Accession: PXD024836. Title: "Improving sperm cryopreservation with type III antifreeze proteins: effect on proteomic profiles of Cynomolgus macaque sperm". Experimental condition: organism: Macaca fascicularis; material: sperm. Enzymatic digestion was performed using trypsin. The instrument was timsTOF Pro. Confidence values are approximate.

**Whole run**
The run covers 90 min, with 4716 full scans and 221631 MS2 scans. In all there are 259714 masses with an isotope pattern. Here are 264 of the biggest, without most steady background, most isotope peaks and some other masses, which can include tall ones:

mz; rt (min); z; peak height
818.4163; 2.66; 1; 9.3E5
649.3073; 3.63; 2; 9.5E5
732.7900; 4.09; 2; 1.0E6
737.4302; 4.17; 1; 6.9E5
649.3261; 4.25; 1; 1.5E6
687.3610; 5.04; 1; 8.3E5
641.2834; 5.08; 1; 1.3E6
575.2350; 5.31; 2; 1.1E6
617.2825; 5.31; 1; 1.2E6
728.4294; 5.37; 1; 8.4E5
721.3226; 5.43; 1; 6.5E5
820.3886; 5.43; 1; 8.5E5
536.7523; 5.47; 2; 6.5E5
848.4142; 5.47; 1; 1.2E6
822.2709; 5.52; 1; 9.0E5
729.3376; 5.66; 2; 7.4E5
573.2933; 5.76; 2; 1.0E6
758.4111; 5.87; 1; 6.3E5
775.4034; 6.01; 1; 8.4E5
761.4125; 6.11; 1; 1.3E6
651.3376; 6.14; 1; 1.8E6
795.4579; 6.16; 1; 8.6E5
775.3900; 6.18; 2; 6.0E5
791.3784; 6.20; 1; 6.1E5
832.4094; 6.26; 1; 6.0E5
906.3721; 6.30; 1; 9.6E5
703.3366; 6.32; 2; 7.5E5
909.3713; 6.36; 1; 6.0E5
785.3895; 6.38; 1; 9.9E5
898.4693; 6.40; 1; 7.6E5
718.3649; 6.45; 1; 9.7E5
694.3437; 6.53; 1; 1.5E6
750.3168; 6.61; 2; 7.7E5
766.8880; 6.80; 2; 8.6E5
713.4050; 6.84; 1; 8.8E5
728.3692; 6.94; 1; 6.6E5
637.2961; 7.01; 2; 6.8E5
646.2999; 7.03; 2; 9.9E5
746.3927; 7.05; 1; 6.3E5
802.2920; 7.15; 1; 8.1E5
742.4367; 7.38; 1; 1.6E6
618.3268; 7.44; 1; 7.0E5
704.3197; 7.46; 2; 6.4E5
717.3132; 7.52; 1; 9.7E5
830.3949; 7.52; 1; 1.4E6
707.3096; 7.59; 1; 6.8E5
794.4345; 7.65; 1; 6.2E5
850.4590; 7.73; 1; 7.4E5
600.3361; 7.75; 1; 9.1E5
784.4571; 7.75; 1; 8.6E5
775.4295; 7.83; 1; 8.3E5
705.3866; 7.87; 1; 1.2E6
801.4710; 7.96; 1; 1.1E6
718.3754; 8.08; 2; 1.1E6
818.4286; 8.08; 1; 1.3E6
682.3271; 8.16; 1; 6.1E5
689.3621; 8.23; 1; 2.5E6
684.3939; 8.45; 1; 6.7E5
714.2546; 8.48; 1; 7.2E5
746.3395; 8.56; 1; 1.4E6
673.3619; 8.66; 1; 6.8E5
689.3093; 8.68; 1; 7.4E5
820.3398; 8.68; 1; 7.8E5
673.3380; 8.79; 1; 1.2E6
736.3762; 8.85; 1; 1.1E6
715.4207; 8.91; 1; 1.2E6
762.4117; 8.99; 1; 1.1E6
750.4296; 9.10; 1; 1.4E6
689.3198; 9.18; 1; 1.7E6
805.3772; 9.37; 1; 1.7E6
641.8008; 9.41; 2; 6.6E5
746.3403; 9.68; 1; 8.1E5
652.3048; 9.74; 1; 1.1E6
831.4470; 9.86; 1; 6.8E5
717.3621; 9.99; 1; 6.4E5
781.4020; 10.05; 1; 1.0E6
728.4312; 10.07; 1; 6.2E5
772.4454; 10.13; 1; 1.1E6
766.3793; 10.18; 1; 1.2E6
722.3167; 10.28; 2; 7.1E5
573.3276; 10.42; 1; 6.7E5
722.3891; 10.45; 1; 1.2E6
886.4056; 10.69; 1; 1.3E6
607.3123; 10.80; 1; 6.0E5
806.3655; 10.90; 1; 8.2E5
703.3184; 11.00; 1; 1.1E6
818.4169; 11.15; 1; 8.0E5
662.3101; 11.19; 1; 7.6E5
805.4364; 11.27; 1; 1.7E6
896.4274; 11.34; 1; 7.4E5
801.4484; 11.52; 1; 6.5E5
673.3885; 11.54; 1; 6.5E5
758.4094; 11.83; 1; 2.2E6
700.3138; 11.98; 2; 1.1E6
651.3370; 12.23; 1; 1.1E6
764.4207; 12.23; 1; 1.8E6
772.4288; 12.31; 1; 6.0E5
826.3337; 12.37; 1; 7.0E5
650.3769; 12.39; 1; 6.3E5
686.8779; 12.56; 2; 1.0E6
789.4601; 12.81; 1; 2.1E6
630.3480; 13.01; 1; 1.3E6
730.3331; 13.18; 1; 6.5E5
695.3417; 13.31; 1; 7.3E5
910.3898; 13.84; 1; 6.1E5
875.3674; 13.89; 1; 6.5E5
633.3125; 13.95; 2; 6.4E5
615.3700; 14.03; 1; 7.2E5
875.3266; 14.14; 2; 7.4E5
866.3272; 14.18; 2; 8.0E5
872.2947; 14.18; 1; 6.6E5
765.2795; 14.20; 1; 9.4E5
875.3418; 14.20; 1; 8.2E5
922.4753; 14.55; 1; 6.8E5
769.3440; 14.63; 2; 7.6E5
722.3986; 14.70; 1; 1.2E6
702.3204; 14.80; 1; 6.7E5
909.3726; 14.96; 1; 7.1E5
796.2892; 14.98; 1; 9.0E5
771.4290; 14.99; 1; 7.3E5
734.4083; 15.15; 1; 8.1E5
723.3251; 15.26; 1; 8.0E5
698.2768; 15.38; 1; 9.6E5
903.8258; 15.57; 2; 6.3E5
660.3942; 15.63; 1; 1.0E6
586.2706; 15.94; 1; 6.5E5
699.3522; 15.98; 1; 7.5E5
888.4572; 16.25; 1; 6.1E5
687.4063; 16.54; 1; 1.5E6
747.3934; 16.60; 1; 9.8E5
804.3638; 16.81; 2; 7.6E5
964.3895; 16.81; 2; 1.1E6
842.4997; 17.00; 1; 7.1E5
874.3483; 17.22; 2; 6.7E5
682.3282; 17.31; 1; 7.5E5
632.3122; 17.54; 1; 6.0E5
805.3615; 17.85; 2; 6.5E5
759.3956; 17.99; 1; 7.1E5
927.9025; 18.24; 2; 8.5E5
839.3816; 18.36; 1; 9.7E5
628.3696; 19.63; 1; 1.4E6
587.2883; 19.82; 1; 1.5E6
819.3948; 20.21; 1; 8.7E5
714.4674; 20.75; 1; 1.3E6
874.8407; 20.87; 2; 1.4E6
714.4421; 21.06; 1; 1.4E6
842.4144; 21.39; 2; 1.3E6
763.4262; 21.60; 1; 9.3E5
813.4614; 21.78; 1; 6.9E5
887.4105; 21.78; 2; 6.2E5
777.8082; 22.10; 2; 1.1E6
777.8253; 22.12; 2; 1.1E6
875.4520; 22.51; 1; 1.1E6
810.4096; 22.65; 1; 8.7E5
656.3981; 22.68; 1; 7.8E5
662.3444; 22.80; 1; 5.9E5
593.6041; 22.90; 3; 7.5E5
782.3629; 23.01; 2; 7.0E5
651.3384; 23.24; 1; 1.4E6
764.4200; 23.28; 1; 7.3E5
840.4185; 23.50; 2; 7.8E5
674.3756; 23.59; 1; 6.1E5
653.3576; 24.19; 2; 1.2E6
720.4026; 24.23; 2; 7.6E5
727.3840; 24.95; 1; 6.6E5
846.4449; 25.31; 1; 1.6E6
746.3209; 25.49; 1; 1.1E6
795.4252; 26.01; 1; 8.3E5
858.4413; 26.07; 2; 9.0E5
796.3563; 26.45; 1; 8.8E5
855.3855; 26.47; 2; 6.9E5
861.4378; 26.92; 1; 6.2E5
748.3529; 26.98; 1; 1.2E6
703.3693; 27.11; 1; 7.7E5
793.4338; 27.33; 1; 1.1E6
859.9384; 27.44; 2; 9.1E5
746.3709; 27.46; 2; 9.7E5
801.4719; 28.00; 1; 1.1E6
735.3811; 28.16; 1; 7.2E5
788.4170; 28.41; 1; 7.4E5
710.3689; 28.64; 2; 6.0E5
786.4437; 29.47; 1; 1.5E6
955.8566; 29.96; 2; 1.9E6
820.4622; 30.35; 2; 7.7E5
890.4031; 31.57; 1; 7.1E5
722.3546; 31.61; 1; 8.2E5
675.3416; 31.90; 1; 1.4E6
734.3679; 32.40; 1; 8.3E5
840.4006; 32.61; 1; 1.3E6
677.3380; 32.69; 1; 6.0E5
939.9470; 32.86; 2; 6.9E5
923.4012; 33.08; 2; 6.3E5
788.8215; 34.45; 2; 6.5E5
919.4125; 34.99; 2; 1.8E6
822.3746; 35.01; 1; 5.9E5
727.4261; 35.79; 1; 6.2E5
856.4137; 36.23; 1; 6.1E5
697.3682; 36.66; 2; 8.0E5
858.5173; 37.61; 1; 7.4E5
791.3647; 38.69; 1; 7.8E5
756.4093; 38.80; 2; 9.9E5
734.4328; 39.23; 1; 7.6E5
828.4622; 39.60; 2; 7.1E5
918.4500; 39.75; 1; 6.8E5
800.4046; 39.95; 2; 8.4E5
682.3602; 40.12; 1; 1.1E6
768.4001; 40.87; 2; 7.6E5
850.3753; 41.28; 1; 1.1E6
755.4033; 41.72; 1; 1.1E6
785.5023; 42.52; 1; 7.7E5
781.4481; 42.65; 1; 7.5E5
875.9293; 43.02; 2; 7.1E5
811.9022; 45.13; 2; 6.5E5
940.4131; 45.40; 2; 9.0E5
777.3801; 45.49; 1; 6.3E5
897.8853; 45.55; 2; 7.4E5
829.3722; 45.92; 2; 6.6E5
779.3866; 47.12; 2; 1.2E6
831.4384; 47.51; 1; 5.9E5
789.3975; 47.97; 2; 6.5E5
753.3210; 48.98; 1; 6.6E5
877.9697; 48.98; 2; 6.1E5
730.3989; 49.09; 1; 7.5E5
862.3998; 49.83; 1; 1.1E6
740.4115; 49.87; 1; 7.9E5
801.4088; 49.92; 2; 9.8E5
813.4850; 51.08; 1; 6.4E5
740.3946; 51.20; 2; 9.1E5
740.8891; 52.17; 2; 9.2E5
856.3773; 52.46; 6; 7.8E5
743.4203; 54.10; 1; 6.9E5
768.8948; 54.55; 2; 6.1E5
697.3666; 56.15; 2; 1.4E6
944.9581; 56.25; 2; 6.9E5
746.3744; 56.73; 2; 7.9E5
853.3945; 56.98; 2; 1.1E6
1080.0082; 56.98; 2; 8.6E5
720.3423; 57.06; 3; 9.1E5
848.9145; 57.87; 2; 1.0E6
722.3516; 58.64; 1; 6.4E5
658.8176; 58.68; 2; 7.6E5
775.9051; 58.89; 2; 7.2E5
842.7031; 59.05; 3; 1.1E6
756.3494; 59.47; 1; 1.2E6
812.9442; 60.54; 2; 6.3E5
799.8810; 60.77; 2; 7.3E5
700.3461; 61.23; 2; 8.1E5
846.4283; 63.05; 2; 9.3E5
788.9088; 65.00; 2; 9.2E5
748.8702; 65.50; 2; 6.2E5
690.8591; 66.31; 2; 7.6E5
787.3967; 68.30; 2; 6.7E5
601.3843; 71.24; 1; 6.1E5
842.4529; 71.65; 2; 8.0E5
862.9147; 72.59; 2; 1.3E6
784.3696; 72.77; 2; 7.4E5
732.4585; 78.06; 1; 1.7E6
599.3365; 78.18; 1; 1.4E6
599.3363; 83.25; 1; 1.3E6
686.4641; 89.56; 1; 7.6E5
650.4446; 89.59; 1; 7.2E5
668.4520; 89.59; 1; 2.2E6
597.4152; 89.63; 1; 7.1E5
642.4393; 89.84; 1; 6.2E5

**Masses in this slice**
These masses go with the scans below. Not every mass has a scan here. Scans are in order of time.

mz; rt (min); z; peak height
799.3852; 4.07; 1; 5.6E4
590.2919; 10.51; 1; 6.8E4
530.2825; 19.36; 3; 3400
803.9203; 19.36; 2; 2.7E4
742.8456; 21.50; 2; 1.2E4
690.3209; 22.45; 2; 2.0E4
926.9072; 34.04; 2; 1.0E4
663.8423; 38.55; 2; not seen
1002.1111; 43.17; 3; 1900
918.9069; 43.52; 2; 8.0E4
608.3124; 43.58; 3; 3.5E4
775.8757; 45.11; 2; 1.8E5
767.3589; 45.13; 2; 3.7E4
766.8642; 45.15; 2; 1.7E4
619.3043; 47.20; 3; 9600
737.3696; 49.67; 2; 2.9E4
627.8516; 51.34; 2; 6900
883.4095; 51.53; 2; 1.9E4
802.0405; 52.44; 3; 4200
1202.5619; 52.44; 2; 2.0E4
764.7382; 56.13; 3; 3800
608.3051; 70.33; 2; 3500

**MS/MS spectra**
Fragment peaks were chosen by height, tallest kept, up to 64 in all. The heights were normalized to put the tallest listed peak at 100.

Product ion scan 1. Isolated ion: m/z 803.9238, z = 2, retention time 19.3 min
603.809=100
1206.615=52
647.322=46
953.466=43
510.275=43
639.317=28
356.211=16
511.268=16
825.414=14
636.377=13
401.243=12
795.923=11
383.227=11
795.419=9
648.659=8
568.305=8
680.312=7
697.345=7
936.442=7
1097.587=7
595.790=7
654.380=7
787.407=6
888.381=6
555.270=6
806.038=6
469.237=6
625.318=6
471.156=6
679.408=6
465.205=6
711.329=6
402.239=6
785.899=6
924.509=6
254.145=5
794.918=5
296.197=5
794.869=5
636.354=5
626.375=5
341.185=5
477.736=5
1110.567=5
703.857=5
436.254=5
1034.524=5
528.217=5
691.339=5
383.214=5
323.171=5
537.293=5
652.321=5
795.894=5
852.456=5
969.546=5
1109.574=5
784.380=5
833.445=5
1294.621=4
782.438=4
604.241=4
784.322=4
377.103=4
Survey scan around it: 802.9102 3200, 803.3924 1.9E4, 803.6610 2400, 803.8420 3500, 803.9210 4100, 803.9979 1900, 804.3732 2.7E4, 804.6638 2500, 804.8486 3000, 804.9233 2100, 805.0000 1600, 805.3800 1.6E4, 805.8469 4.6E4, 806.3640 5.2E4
Matched peaks:
ion	m/z
b3-H2O	296.197
b4-H2O	383.227
b4	401.243
internal-EPTH	465.205
internal-PGVQS	469.237
y4	510.275
b6-H2O	537.293
internal-PGVQSV	568.305
y11^2	603.809
b7-H2O	636.377
y5	639.317
y12^2	647.322
b7	654.380
y13^2	703.857
b8	782.438
parent-H2O^2	794.918
parent-NH3^2	795.419
parent-NH3^2 M+1	795.923
y7	825.414
b9-NH3	852.456
y8-NH3	936.442
y8	953.466
y9-H2O	1034.524
b11	1097.587
y10	1109.574
y11	1206.615
Top candidate: VTISPGVQSVEPTHR
Reliability: high, 99%

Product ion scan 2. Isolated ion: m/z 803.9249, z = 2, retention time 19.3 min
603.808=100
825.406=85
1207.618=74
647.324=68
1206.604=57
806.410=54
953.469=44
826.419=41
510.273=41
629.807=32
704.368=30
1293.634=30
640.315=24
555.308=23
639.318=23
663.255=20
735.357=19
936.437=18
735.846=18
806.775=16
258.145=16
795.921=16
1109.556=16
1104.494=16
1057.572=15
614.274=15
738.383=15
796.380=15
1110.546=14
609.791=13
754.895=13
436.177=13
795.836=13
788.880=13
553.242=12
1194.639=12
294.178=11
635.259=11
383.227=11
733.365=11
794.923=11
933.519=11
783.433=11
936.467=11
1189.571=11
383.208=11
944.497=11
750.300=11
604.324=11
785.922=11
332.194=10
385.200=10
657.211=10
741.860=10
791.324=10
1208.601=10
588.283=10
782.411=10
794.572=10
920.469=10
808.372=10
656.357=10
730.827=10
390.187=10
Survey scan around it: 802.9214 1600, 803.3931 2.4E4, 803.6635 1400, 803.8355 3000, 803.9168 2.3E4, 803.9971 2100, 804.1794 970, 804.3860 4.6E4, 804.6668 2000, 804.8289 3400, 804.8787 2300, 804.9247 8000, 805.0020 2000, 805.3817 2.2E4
Same precursor as scan 1 and at about the same time. The peaks in common include scan 1's y4, y5, y7, y8, y10, y11, y11^2 and y12^2.
Matched peaks:
ion	m/z
b4-H2O	383.227
y4	510.273
b6	555.308
y11^2	603.808
y5	639.318
y12^2	647.324
y6	738.383
parent-H2O^2	794.923
y7	825.406
y8-NH3	936.437
y8	953.469
y10	1109.556
y11-NH3	1189.571
y11	1206.604
y11 M+1	1207.618
y12	1293.634
Top candidate: VTISPGVQSVEPTHR
Reliability: high, 99%

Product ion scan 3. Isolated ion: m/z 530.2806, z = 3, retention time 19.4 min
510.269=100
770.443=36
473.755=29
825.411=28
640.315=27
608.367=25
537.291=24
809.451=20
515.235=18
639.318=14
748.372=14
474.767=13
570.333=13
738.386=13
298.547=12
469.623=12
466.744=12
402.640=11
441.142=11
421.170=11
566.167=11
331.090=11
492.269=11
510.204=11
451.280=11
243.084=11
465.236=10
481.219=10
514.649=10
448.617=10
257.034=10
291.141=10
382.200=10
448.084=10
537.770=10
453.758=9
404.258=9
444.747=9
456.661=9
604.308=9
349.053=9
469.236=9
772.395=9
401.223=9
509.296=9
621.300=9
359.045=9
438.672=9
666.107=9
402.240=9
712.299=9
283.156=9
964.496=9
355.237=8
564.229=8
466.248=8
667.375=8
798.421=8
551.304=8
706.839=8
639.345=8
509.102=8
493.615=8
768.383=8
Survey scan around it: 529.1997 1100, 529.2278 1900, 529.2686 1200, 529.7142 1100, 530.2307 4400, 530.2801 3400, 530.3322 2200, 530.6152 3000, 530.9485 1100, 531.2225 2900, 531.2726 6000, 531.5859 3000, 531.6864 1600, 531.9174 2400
Matched peaks:
ion	m/z
y4-H2O	492.269
y4	510.269
y5-H2O	621.300
y5	639.318
y6	738.386
y7	825.411
Top candidate: VT(-h2o)ISPGVQSVEPTHR
Reliability: very low, 20%
Not ruled out: VTIS(-h2o)PGVQSVEPTHR (very low, 15%)
Same sequence; the site is what is uncertain.

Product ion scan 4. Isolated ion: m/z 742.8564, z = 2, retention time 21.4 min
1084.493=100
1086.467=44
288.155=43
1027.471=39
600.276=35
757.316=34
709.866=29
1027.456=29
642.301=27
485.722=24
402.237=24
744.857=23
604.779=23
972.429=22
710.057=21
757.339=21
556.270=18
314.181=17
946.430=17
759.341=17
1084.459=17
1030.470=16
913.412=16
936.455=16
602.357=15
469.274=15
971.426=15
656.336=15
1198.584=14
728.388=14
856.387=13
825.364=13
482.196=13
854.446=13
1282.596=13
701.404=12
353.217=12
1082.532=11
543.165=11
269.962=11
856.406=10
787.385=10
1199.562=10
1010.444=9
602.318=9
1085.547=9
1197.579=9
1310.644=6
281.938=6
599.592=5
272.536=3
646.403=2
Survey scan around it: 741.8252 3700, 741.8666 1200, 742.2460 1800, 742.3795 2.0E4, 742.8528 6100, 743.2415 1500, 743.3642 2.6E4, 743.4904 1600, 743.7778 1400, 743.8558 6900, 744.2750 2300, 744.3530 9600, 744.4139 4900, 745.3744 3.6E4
Matched peaks:
ion	m/z
b3	288.155
y9^2	485.722
b9	728.388
y6	757.339
y7	856.406
y10-NH3	1010.444
y10	1027.471
y11	1084.493
y12	1197.579
y13	1310.644
Top candidate: SSLLGGGGVDGC(cam)IHR
Reliability: high, 99%

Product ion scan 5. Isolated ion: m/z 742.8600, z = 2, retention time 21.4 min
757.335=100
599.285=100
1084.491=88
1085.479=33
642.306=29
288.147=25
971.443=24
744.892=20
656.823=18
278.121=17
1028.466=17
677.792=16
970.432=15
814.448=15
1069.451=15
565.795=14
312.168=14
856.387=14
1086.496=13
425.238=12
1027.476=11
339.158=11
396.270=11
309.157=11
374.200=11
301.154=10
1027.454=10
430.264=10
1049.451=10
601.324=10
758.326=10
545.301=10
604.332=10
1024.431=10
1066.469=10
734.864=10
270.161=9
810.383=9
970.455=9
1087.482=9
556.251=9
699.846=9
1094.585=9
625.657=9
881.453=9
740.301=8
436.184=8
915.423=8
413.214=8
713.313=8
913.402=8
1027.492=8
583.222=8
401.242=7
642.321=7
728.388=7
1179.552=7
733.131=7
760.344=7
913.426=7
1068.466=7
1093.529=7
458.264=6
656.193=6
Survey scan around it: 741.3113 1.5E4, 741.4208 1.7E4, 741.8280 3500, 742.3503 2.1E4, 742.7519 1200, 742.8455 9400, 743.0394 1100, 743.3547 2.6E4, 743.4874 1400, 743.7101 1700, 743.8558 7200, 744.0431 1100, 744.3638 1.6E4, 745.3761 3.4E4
The same precursor as scan 4 and at about the same time. The peaks in common include scan 4's b9, y6, y10 and y11.
Matched peaks:
ion	m/z
b4	401.242
a5	430.264
b5	458.264
y12^2	599.285
y5	642.321
b9	728.388
y6-NH3	740.301
y6	757.335
y8	913.426
y9	970.455
y10	1027.476
y11-H2O	1066.469
y11	1084.491
y12-H2O	1179.552
Top candidate: SSLLGGGGVDGC(cam)IHR
Reliability: high, 99%

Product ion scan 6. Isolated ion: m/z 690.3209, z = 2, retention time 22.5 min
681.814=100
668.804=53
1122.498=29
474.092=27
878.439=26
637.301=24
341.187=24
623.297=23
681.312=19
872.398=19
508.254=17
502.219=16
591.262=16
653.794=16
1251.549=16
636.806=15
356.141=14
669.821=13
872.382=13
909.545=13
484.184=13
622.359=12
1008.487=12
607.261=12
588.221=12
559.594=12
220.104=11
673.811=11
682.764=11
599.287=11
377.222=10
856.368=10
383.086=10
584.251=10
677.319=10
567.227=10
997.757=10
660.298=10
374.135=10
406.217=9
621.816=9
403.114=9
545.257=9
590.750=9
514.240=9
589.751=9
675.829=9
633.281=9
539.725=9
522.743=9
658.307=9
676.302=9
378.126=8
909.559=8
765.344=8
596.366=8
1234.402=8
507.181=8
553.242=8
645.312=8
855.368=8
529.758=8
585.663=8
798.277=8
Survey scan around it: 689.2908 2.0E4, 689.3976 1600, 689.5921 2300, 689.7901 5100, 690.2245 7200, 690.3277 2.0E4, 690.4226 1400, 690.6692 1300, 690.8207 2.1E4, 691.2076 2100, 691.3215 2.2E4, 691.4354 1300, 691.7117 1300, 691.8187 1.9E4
Matched peaks:
ion	m/z
b3-NH3	356.141
y3	377.222
b4	502.219
y4	508.254
y9-NH3^2	553.242
y5	637.301
parent-H2O^2	681.312
parent-NH3^2	681.814
y6	765.344
b7-NH3	855.368
b7	872.398
y7	878.439
y9	1122.498
y10	1251.549
Top candidate: KEDELQEMMVK
Reliability: high, 99%

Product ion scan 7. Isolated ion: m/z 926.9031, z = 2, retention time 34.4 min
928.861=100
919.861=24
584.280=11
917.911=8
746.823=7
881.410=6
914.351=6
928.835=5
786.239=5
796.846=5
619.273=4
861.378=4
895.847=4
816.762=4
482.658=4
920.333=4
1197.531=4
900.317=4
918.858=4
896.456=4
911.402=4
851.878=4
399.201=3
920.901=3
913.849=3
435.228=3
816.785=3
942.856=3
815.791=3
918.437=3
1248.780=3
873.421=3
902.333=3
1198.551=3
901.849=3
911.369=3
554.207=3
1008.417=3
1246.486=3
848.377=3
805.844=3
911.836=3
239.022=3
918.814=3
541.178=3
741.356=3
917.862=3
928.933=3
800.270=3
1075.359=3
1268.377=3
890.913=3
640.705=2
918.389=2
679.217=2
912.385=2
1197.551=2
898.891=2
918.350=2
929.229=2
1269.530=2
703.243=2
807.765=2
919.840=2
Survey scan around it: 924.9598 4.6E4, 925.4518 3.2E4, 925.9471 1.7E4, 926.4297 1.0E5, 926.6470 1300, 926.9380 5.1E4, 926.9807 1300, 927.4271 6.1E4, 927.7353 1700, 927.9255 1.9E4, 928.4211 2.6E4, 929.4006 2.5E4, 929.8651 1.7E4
Matched peaks:
ion	m/z
b5	584.280
b14^2	796.846
b15-H2O^2	851.878
b8	881.410
parent-H2O^2	917.911
parent-NH3^2	918.389
b11	1197.551
b11 M+1	1198.551
y11	1269.530
Top candidate: FHLGEPEASTQFM(ox)TQN
Reliability: low, 50%

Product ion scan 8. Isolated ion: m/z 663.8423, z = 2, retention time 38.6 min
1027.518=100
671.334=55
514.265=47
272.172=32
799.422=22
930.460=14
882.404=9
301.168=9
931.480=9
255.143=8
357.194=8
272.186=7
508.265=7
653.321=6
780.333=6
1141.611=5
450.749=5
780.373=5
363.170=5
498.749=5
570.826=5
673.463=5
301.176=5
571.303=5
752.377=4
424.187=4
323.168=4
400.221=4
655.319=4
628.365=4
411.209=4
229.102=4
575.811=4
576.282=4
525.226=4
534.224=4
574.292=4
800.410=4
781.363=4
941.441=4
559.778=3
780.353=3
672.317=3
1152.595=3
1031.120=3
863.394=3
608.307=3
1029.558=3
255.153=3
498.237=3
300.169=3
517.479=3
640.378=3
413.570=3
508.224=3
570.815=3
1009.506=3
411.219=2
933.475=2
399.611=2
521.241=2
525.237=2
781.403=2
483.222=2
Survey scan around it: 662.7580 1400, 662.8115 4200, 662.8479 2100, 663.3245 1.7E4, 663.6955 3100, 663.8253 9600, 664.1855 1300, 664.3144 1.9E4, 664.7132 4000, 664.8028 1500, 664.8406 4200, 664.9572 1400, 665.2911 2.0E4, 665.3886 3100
Matched peaks:
ion	m/z
a2	272.172
b2	300.169
internal-PMK	357.194
y6^2	400.221
y3	411.219
internal-PYY	424.187
y8^2	514.265
y9^2	570.815
y4	574.292
y5-H2O	653.321
parent-NH3^2	655.319
y5	671.334
internal-PMKPYY	780.373
y6	799.422
y7	930.460
y8-H2O	1009.506
y8	1027.518
Top candidate: WIPMKPYYTK
Reliability: high, 99%

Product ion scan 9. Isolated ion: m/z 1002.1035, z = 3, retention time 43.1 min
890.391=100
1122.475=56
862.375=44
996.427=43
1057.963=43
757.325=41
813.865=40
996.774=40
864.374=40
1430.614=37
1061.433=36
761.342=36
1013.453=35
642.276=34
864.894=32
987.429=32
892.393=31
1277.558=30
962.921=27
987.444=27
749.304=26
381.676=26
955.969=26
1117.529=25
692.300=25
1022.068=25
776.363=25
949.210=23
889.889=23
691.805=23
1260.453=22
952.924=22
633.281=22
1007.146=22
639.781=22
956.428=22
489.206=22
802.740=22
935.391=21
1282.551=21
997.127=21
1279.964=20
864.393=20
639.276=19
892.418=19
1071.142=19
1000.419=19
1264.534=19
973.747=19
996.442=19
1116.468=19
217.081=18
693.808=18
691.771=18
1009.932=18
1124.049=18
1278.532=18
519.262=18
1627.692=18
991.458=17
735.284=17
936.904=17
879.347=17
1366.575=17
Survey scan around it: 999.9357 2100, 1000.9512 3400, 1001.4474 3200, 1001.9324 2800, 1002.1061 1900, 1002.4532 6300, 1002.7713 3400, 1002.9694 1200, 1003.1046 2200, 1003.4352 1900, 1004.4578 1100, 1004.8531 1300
Matched peaks:
ion	m/z
y10^2	639.276
y10^2 M+1	639.781
b12^2	691.805
b12^2 M+1	692.300
b13^2	757.325
y6	761.342
b14^2	813.865
y14^2	862.375
b15^2	864.393
b15^2 M+1	864.894
y7	890.391
b16-H2O^2	935.391
parent-NH3^3	996.442
parent-NH3^3 M+1	996.774
b18^2	1057.963
y9	1117.529
b19^2	1122.475
b11-NH3	1264.534
y10	1277.558
Top candidate: ILVENSDHEEDTMLTC(cam)QVEQDGWQK
Reliability: low, 45%

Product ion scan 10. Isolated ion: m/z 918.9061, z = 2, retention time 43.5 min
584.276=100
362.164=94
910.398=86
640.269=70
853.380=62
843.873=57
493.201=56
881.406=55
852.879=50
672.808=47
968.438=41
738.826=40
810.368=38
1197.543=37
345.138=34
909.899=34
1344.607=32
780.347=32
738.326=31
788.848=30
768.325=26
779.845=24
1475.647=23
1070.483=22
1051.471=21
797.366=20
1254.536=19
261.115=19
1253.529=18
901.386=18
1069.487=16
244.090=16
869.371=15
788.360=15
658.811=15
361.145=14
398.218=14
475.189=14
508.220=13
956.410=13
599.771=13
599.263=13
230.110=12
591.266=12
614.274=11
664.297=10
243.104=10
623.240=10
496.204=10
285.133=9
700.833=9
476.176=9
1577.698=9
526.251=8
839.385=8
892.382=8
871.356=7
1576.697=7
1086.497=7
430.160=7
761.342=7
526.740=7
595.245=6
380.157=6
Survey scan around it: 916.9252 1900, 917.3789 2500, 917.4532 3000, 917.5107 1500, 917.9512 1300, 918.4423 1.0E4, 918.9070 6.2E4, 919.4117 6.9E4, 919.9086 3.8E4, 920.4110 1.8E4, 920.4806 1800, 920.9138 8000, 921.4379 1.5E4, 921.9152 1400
Matched peaks:
ion	m/z
internal-TQ	230.110
y2-NH3	244.090
y2	261.115
b2	285.133
y3-NH3	345.138
y3	362.164
internal-FMT	380.157
b3	398.218
y4-H2O	475.189
y4-NH3	476.176
y4	493.201
internal-TQFM	508.220
b5	584.276
internal-PEASTQ	614.274
y5-NH3	623.240
y5	640.269
b12-NH3^2	664.297
b12^2	672.808
b13^2	738.326
b13^2 M+1	738.826
y6	768.325
b14-H2O^2	779.845
b14-H2O^2 M+1	780.347
b14^2	788.848
b7	810.368
b15-H2O^2	843.873
b15^2	852.879
b15^2 M+1	853.380
y7	869.371
b8	881.406
parent-H2O^2	909.899
parent-NH3^2	910.398
y8	956.410
b9	968.438
b10-H2O	1051.471
b10	1069.487
b10 M+1	1070.483
b11	1197.543
y11	1253.529
y11 M+1	1254.536
b12	1344.607
b13	1475.647
b14	1576.697
b14 M+1	1577.698
Top candidate: FHLGEPEASTQFMTQN
Reliability: high, 99%

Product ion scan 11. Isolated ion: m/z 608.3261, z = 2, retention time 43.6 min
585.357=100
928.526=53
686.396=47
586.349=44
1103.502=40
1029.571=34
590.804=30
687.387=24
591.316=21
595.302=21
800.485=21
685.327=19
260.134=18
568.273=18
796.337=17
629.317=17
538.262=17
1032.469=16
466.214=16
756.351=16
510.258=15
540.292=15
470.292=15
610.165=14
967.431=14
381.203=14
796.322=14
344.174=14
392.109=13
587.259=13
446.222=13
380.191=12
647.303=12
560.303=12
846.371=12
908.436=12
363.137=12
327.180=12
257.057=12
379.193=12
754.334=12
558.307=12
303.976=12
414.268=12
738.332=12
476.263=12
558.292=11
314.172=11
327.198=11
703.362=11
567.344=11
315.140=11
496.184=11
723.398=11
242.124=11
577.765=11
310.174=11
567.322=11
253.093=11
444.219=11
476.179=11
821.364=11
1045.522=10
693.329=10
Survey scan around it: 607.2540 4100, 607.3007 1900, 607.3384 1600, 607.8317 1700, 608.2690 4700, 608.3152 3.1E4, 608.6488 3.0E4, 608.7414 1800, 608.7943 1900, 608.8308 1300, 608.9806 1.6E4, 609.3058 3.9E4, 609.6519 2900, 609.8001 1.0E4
Matched peaks:
ion	m/z
y4-H2O	470.292
y5-H2O	567.344
y5	585.357
y6	686.396
y8	928.526
y9	1029.571
Top candidate: WTELTPEVLK
Reliability: low, 60%

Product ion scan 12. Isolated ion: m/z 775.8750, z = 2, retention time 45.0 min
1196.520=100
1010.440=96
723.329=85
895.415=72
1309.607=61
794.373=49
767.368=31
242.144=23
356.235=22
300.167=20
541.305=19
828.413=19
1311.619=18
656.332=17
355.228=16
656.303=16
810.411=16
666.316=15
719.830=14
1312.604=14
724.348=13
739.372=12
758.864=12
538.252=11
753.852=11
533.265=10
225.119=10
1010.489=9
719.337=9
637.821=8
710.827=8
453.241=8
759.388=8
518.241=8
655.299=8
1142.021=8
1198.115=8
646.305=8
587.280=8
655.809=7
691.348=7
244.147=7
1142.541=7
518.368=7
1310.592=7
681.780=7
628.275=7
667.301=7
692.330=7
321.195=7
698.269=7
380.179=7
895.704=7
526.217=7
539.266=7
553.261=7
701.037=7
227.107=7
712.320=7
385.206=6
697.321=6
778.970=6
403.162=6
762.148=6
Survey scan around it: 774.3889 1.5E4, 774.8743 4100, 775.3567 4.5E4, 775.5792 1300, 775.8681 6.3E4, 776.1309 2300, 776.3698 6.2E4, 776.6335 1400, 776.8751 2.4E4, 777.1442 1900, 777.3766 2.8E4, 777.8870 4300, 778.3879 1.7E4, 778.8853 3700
Matched peaks:
ion	m/z
b2-NH3	225.119
b2	242.144
internal-IW	300.167
b3	355.228
y4	538.252
b4	541.305
y11-H2O^2	646.305
y11^2	655.299
b5	656.332
y5	666.316
y12-NH3^2	710.827
y12^2	719.337
y6	723.329
b6-H2O	739.372
parent-NH3^2	767.368
y7	794.373
b7-H2O	810.411
b7	828.413
y8	895.415
y9	1010.440
b10	1142.541
y10	1196.520
y11	1309.607
Top candidate: LQIWDTAGQESFR
Reliability: high, 99%

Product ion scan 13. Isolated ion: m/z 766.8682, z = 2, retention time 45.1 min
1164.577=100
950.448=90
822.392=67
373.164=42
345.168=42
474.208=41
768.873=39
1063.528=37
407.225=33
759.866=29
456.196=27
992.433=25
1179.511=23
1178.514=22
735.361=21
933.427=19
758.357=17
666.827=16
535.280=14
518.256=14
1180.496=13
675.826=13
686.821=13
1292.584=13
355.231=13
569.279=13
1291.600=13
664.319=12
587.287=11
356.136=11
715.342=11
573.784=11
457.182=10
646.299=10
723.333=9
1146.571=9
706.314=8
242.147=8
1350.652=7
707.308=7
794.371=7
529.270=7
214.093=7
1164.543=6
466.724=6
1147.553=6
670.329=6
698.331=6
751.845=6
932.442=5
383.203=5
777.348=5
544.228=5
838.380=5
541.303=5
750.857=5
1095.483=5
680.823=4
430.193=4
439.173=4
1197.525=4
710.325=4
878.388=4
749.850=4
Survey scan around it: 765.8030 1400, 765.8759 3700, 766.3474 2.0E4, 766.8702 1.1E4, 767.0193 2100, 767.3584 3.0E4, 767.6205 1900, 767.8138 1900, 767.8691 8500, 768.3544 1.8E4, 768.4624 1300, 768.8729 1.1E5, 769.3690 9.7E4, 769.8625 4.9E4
Matched peaks:
ion	m/z
b2	242.147
b3	355.231
b4	541.303
y11^2	646.299
y6-NH3	706.314
y12^2	710.325
y6	723.333
parent-NH3^2	758.357
y7-NH3	777.348
y7	794.371
y8-NH3	878.388
y9	992.433
y10	1178.514
y10 M+1	1179.511
y11	1291.600
Top candidate: LQIWD(-h2o)TAGQESFR
Reliability: very low, 30%
Not ruled out: LQIWDT(-h2o)AGQESFR (very low, 10%)
Same sequence; the site is what is uncertain.

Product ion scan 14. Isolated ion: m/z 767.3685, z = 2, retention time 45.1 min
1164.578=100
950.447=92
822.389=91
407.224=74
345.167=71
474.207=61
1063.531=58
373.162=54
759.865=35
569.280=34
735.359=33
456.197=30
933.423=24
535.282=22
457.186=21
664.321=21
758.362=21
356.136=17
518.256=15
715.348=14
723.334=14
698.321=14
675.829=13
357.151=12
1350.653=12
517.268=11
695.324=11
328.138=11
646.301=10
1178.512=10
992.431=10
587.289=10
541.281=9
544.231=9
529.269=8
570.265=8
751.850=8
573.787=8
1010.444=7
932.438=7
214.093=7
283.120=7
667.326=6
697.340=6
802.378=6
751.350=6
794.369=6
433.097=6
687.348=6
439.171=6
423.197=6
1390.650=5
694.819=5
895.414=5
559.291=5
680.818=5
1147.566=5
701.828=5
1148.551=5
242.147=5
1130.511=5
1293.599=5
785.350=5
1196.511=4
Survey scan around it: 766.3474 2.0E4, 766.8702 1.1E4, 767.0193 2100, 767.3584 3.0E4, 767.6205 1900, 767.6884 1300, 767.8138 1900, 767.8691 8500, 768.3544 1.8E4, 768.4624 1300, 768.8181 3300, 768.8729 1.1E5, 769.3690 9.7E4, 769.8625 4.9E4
Matched peaks:
ion	m/z
y11-H2O^2	646.301
y6	723.334
parent-H2O^2	758.362
y7	794.369
y8	895.414
y9-H2O	992.431
y9	1010.444
y10-H2O	1178.512
y10	1196.511
Top candidate: LQ(-nh3)IWDTAGQESFR
Reliability: very low, 30%

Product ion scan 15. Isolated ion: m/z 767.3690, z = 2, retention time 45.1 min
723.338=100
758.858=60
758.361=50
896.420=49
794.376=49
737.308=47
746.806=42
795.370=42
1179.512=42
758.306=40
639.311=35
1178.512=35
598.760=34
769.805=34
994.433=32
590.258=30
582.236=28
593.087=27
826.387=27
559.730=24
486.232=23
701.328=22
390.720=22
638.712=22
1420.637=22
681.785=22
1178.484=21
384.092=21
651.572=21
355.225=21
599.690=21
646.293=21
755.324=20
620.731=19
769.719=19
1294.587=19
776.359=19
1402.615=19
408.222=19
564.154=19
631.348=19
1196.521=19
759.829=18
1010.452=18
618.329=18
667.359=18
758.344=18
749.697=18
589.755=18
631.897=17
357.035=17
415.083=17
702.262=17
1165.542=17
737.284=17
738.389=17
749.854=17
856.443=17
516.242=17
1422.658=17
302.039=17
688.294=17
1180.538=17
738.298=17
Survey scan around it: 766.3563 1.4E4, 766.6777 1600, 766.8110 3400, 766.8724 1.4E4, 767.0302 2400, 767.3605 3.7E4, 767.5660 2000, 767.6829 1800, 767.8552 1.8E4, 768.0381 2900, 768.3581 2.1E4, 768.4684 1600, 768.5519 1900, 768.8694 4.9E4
Matched peaks:
ion	m/z
internal-IWDT	516.242
y10-H2O^2	589.755
y10-NH3^2	590.258
y10^2	598.760
b5	639.311
y11-H2O^2	646.293
y6	723.338
parent-H2O^2	758.361
parent-NH3^2	758.858
y7-H2O	776.359
y7	794.376
y9	1010.452
y10-H2O	1178.512
y10-NH3	1179.512
y10	1196.521
y12-H2O	1402.615
y12	1420.637
Top candidate: LQ(-nh3)IWDTAGQESFR
Reliability: very low, 30%

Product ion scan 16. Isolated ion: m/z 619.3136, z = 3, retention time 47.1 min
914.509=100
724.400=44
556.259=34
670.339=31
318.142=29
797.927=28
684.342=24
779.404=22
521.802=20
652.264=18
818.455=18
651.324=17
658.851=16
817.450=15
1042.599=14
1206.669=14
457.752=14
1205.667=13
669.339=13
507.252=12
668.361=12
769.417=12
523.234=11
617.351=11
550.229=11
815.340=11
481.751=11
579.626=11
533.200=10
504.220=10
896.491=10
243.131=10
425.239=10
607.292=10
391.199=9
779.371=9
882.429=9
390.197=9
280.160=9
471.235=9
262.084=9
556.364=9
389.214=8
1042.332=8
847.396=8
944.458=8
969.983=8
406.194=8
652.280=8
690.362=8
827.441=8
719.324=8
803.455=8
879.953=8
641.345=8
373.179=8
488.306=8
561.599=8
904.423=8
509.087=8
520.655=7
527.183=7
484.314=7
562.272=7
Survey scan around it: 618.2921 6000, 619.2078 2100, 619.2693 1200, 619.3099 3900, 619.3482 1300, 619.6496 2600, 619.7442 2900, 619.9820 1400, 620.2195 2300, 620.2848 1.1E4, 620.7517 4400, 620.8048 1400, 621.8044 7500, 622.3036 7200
Matched peaks:
ion	m/z
b2	262.084
internal-YKP	389.214
internal-FLE	390.197
internal-LEY	406.194
y8^2	457.752
y4	488.306
b4-H2O	504.220
y9^2	521.802
internal-C(cam)FLE	550.229
internal-PTVEE	556.259
y5	617.351
y11-H2O^2	658.851
internal-PTVEEI	669.339
y12^2	724.400
y13^2	797.927
y7	817.450
y8-H2O	896.491
y8	914.509
y9	1042.599
y10	1205.667
y10 M+1	1206.669
Top candidate: TC(cam)FLEYKPTVEEIVK
Reliability: high, 99%

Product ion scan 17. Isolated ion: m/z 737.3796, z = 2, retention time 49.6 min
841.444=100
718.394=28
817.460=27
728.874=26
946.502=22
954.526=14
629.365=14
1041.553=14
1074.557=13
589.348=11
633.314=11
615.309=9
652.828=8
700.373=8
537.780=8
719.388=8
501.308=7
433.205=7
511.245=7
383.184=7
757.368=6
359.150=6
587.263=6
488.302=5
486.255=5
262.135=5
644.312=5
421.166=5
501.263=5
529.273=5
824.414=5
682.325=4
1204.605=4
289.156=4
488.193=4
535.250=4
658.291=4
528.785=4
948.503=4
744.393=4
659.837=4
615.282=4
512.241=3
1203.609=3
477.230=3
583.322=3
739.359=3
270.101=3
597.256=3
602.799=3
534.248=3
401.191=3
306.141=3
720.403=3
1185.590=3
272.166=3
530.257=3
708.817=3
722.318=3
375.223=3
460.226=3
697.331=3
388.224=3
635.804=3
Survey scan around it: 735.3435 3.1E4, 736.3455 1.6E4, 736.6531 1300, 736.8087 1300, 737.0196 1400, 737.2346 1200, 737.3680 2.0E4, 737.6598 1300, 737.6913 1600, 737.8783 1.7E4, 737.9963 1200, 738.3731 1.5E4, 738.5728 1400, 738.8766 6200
Matched peaks:
ion	m/z
y2	289.156
y3	388.224
internal-GFES	421.166
b4	433.205
internal-FESL	477.230
y4	501.308
b6-H2O	615.309
y5	629.365
b6	633.314
parent-NH3^2	728.874
y6	744.393
y7-NH3	824.414
y7	841.444
y8	954.526
y9	1041.553
b11	1185.590
Top candidate: VGFESLPDQLVNR
Reliability: high, 99%

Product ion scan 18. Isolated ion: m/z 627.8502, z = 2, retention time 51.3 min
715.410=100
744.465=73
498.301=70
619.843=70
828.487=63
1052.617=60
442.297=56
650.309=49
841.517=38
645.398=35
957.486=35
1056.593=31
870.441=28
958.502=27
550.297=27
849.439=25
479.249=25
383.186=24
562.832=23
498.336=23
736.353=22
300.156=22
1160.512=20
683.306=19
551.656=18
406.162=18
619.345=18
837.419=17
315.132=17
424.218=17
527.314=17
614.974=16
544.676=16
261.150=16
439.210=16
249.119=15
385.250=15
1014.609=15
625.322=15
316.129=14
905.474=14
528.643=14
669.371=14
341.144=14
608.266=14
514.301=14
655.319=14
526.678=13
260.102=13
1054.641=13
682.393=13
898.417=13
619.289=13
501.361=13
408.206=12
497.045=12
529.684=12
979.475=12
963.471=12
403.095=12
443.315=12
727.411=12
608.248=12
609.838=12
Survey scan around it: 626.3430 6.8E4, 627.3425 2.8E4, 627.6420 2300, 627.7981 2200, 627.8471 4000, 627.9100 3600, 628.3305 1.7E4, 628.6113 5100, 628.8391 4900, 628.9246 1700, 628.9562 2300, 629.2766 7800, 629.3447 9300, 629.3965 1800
Matched peaks:
ion	m/z
b3	260.102
y3	385.250
y9^2	498.301
y4	498.336
y5	645.398
y6	744.465
y7	841.517
b9	870.441
y10	1052.617
Top candidate: MAGAT(-h2o)PVFIPLR
Reliability: fairly high, 85%

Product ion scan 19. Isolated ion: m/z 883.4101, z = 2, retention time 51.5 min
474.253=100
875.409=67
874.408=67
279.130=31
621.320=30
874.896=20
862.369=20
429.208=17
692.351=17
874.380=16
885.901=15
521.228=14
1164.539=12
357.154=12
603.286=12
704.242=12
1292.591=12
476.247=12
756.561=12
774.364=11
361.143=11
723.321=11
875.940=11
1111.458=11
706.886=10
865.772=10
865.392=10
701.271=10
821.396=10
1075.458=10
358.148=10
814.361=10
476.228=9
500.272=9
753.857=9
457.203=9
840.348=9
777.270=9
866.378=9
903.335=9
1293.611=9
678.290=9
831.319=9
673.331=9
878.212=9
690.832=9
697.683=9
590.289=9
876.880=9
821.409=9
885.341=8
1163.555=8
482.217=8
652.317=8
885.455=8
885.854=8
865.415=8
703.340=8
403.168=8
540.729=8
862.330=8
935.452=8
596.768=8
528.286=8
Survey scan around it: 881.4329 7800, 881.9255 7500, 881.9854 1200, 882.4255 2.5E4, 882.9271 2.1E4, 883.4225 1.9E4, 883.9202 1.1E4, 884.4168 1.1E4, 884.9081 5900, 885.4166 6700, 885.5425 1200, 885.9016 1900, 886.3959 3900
Matched peaks:
ion	m/z
b4-NH3	457.203
y4	474.253
b5	603.286
y5	621.320
y6	692.351
b6-NH3	701.271
y12^2	703.340
y13^2	753.857
b7-NH3	814.361
y7	821.409
parent-H2O^2	874.408
parent-NH3^2	874.896
y8	935.452
y10	1163.555
b11	1292.591
Top candidate: QMTIEDLNEAFPETK
Reliability: high, 99%

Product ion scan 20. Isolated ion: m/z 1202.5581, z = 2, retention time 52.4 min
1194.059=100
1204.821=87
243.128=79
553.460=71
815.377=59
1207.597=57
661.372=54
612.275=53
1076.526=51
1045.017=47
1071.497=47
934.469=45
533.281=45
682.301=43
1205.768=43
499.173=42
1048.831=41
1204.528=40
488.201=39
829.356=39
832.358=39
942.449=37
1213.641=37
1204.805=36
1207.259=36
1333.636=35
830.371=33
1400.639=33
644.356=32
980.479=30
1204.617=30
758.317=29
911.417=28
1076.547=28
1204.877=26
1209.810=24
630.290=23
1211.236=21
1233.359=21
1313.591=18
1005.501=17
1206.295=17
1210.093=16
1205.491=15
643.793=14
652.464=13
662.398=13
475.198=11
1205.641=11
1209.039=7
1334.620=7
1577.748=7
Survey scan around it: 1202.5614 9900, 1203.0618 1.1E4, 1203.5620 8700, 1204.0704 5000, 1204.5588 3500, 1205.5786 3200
Matched peaks:
ion	m/z
b6-NH3	499.173
y4	533.281
y5-NH3	644.356
y5	661.372
b8-H2O	682.301
b9	829.356
y8	934.469
b10	942.449
y18^2	980.479
y9	1005.501
b11	1071.497
y10	1076.547
parent-NH3^2	1194.059
y11	1204.617
y12	1333.636
Top candidate: SNDGAALAELEEQAASADKPNFR
Reliability: fairly high, 90%

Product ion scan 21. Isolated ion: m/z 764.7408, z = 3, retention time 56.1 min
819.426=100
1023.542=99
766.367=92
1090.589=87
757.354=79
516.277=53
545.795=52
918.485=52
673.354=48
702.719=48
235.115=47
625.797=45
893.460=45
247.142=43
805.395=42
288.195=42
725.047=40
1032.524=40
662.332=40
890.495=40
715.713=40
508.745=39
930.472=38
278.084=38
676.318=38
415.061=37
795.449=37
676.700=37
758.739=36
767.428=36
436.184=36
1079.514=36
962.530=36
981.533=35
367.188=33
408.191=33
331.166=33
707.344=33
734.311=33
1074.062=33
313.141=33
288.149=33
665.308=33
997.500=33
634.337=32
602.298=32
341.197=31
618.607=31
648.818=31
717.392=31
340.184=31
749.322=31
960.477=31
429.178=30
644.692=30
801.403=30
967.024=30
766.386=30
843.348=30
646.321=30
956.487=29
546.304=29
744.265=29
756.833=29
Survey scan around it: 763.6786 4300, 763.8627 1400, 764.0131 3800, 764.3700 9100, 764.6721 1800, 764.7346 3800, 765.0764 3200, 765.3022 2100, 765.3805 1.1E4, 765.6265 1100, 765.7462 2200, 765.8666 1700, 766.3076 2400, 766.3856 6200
Matched peaks:
ion	m/z
b2	247.142
y10^2	545.795
parent-H2O^3	758.739
b7-H2O	801.403
a8	890.495
b8	918.485
b18^2	960.477
y8	962.530
y19^2	1023.542
b9	1032.524
y10	1090.589
Top candidate: FVDKDTIVNAVGASHDIHLLK
Reliability: fairly high, 90%

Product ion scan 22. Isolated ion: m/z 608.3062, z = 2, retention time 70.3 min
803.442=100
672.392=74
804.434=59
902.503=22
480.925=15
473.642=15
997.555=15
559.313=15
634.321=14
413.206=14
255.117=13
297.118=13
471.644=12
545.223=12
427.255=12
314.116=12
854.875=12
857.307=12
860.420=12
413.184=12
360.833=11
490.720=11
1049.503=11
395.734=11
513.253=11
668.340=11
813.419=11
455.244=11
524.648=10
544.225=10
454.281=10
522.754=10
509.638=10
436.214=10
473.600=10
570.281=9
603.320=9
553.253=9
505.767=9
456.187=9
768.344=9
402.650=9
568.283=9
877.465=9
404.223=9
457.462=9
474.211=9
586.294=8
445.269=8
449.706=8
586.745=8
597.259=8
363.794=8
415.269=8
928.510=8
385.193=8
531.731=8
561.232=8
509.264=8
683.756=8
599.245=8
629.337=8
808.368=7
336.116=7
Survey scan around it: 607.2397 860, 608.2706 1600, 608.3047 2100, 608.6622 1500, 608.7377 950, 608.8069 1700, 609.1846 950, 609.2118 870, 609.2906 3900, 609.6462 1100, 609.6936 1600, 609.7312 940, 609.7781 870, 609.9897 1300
Matched peaks:
ion	m/z
b3	314.116
b4	413.184
y4	445.269
b5	544.225
y5	559.313
y6	672.392
y7	803.442
y8	902.503
Top candidate: C(pyrocam)GLVMLNNLAK
Reliability: medium, 70%

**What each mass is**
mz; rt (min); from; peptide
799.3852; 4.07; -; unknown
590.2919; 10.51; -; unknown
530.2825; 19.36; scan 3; VT(-h2o)ISPGVQSVEPTHR (only a guess)
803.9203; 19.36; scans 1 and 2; VTISPGVQSVEPTHR
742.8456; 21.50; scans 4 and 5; SSLLGGGGVDGC(cam)IHR
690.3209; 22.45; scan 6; KEDELQEMMVK
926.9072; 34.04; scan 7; FHLGEPEASTQFM(ox)TQN (uncertain)
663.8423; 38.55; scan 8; WIPMKPYYTK
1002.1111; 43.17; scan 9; ILVENSDHEEDTMLTC(cam)QVEQDGWQK (only a guess)
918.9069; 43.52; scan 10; FHLGEPEASTQFMTQN
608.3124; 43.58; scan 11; WTELTPEVLK (uncertain)
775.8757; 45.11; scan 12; LQIWDTAGQESFR
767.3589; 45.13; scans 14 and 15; LQ(-nh3)IWDTAGQESFR (only a guess)
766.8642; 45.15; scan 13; LQIWD(-h2o)TAGQESFR (only a guess)
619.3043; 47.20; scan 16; TC(cam)FLEYKPTVEEIVK
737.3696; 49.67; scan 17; VGFESLPDQLVNR
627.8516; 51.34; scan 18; MAGAT(-h2o)PVFIPLR
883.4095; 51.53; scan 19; QMTIEDLNEAFPETK
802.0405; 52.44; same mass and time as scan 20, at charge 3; SNDGAALAELEEQAASADKPNFR
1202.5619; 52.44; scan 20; SNDGAALAELEEQAASADKPNFR
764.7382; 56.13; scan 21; FVDKDTIVNAVGASHDIHLLK
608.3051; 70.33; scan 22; C(pyrocam)GLVMLNNLAK (uncertain)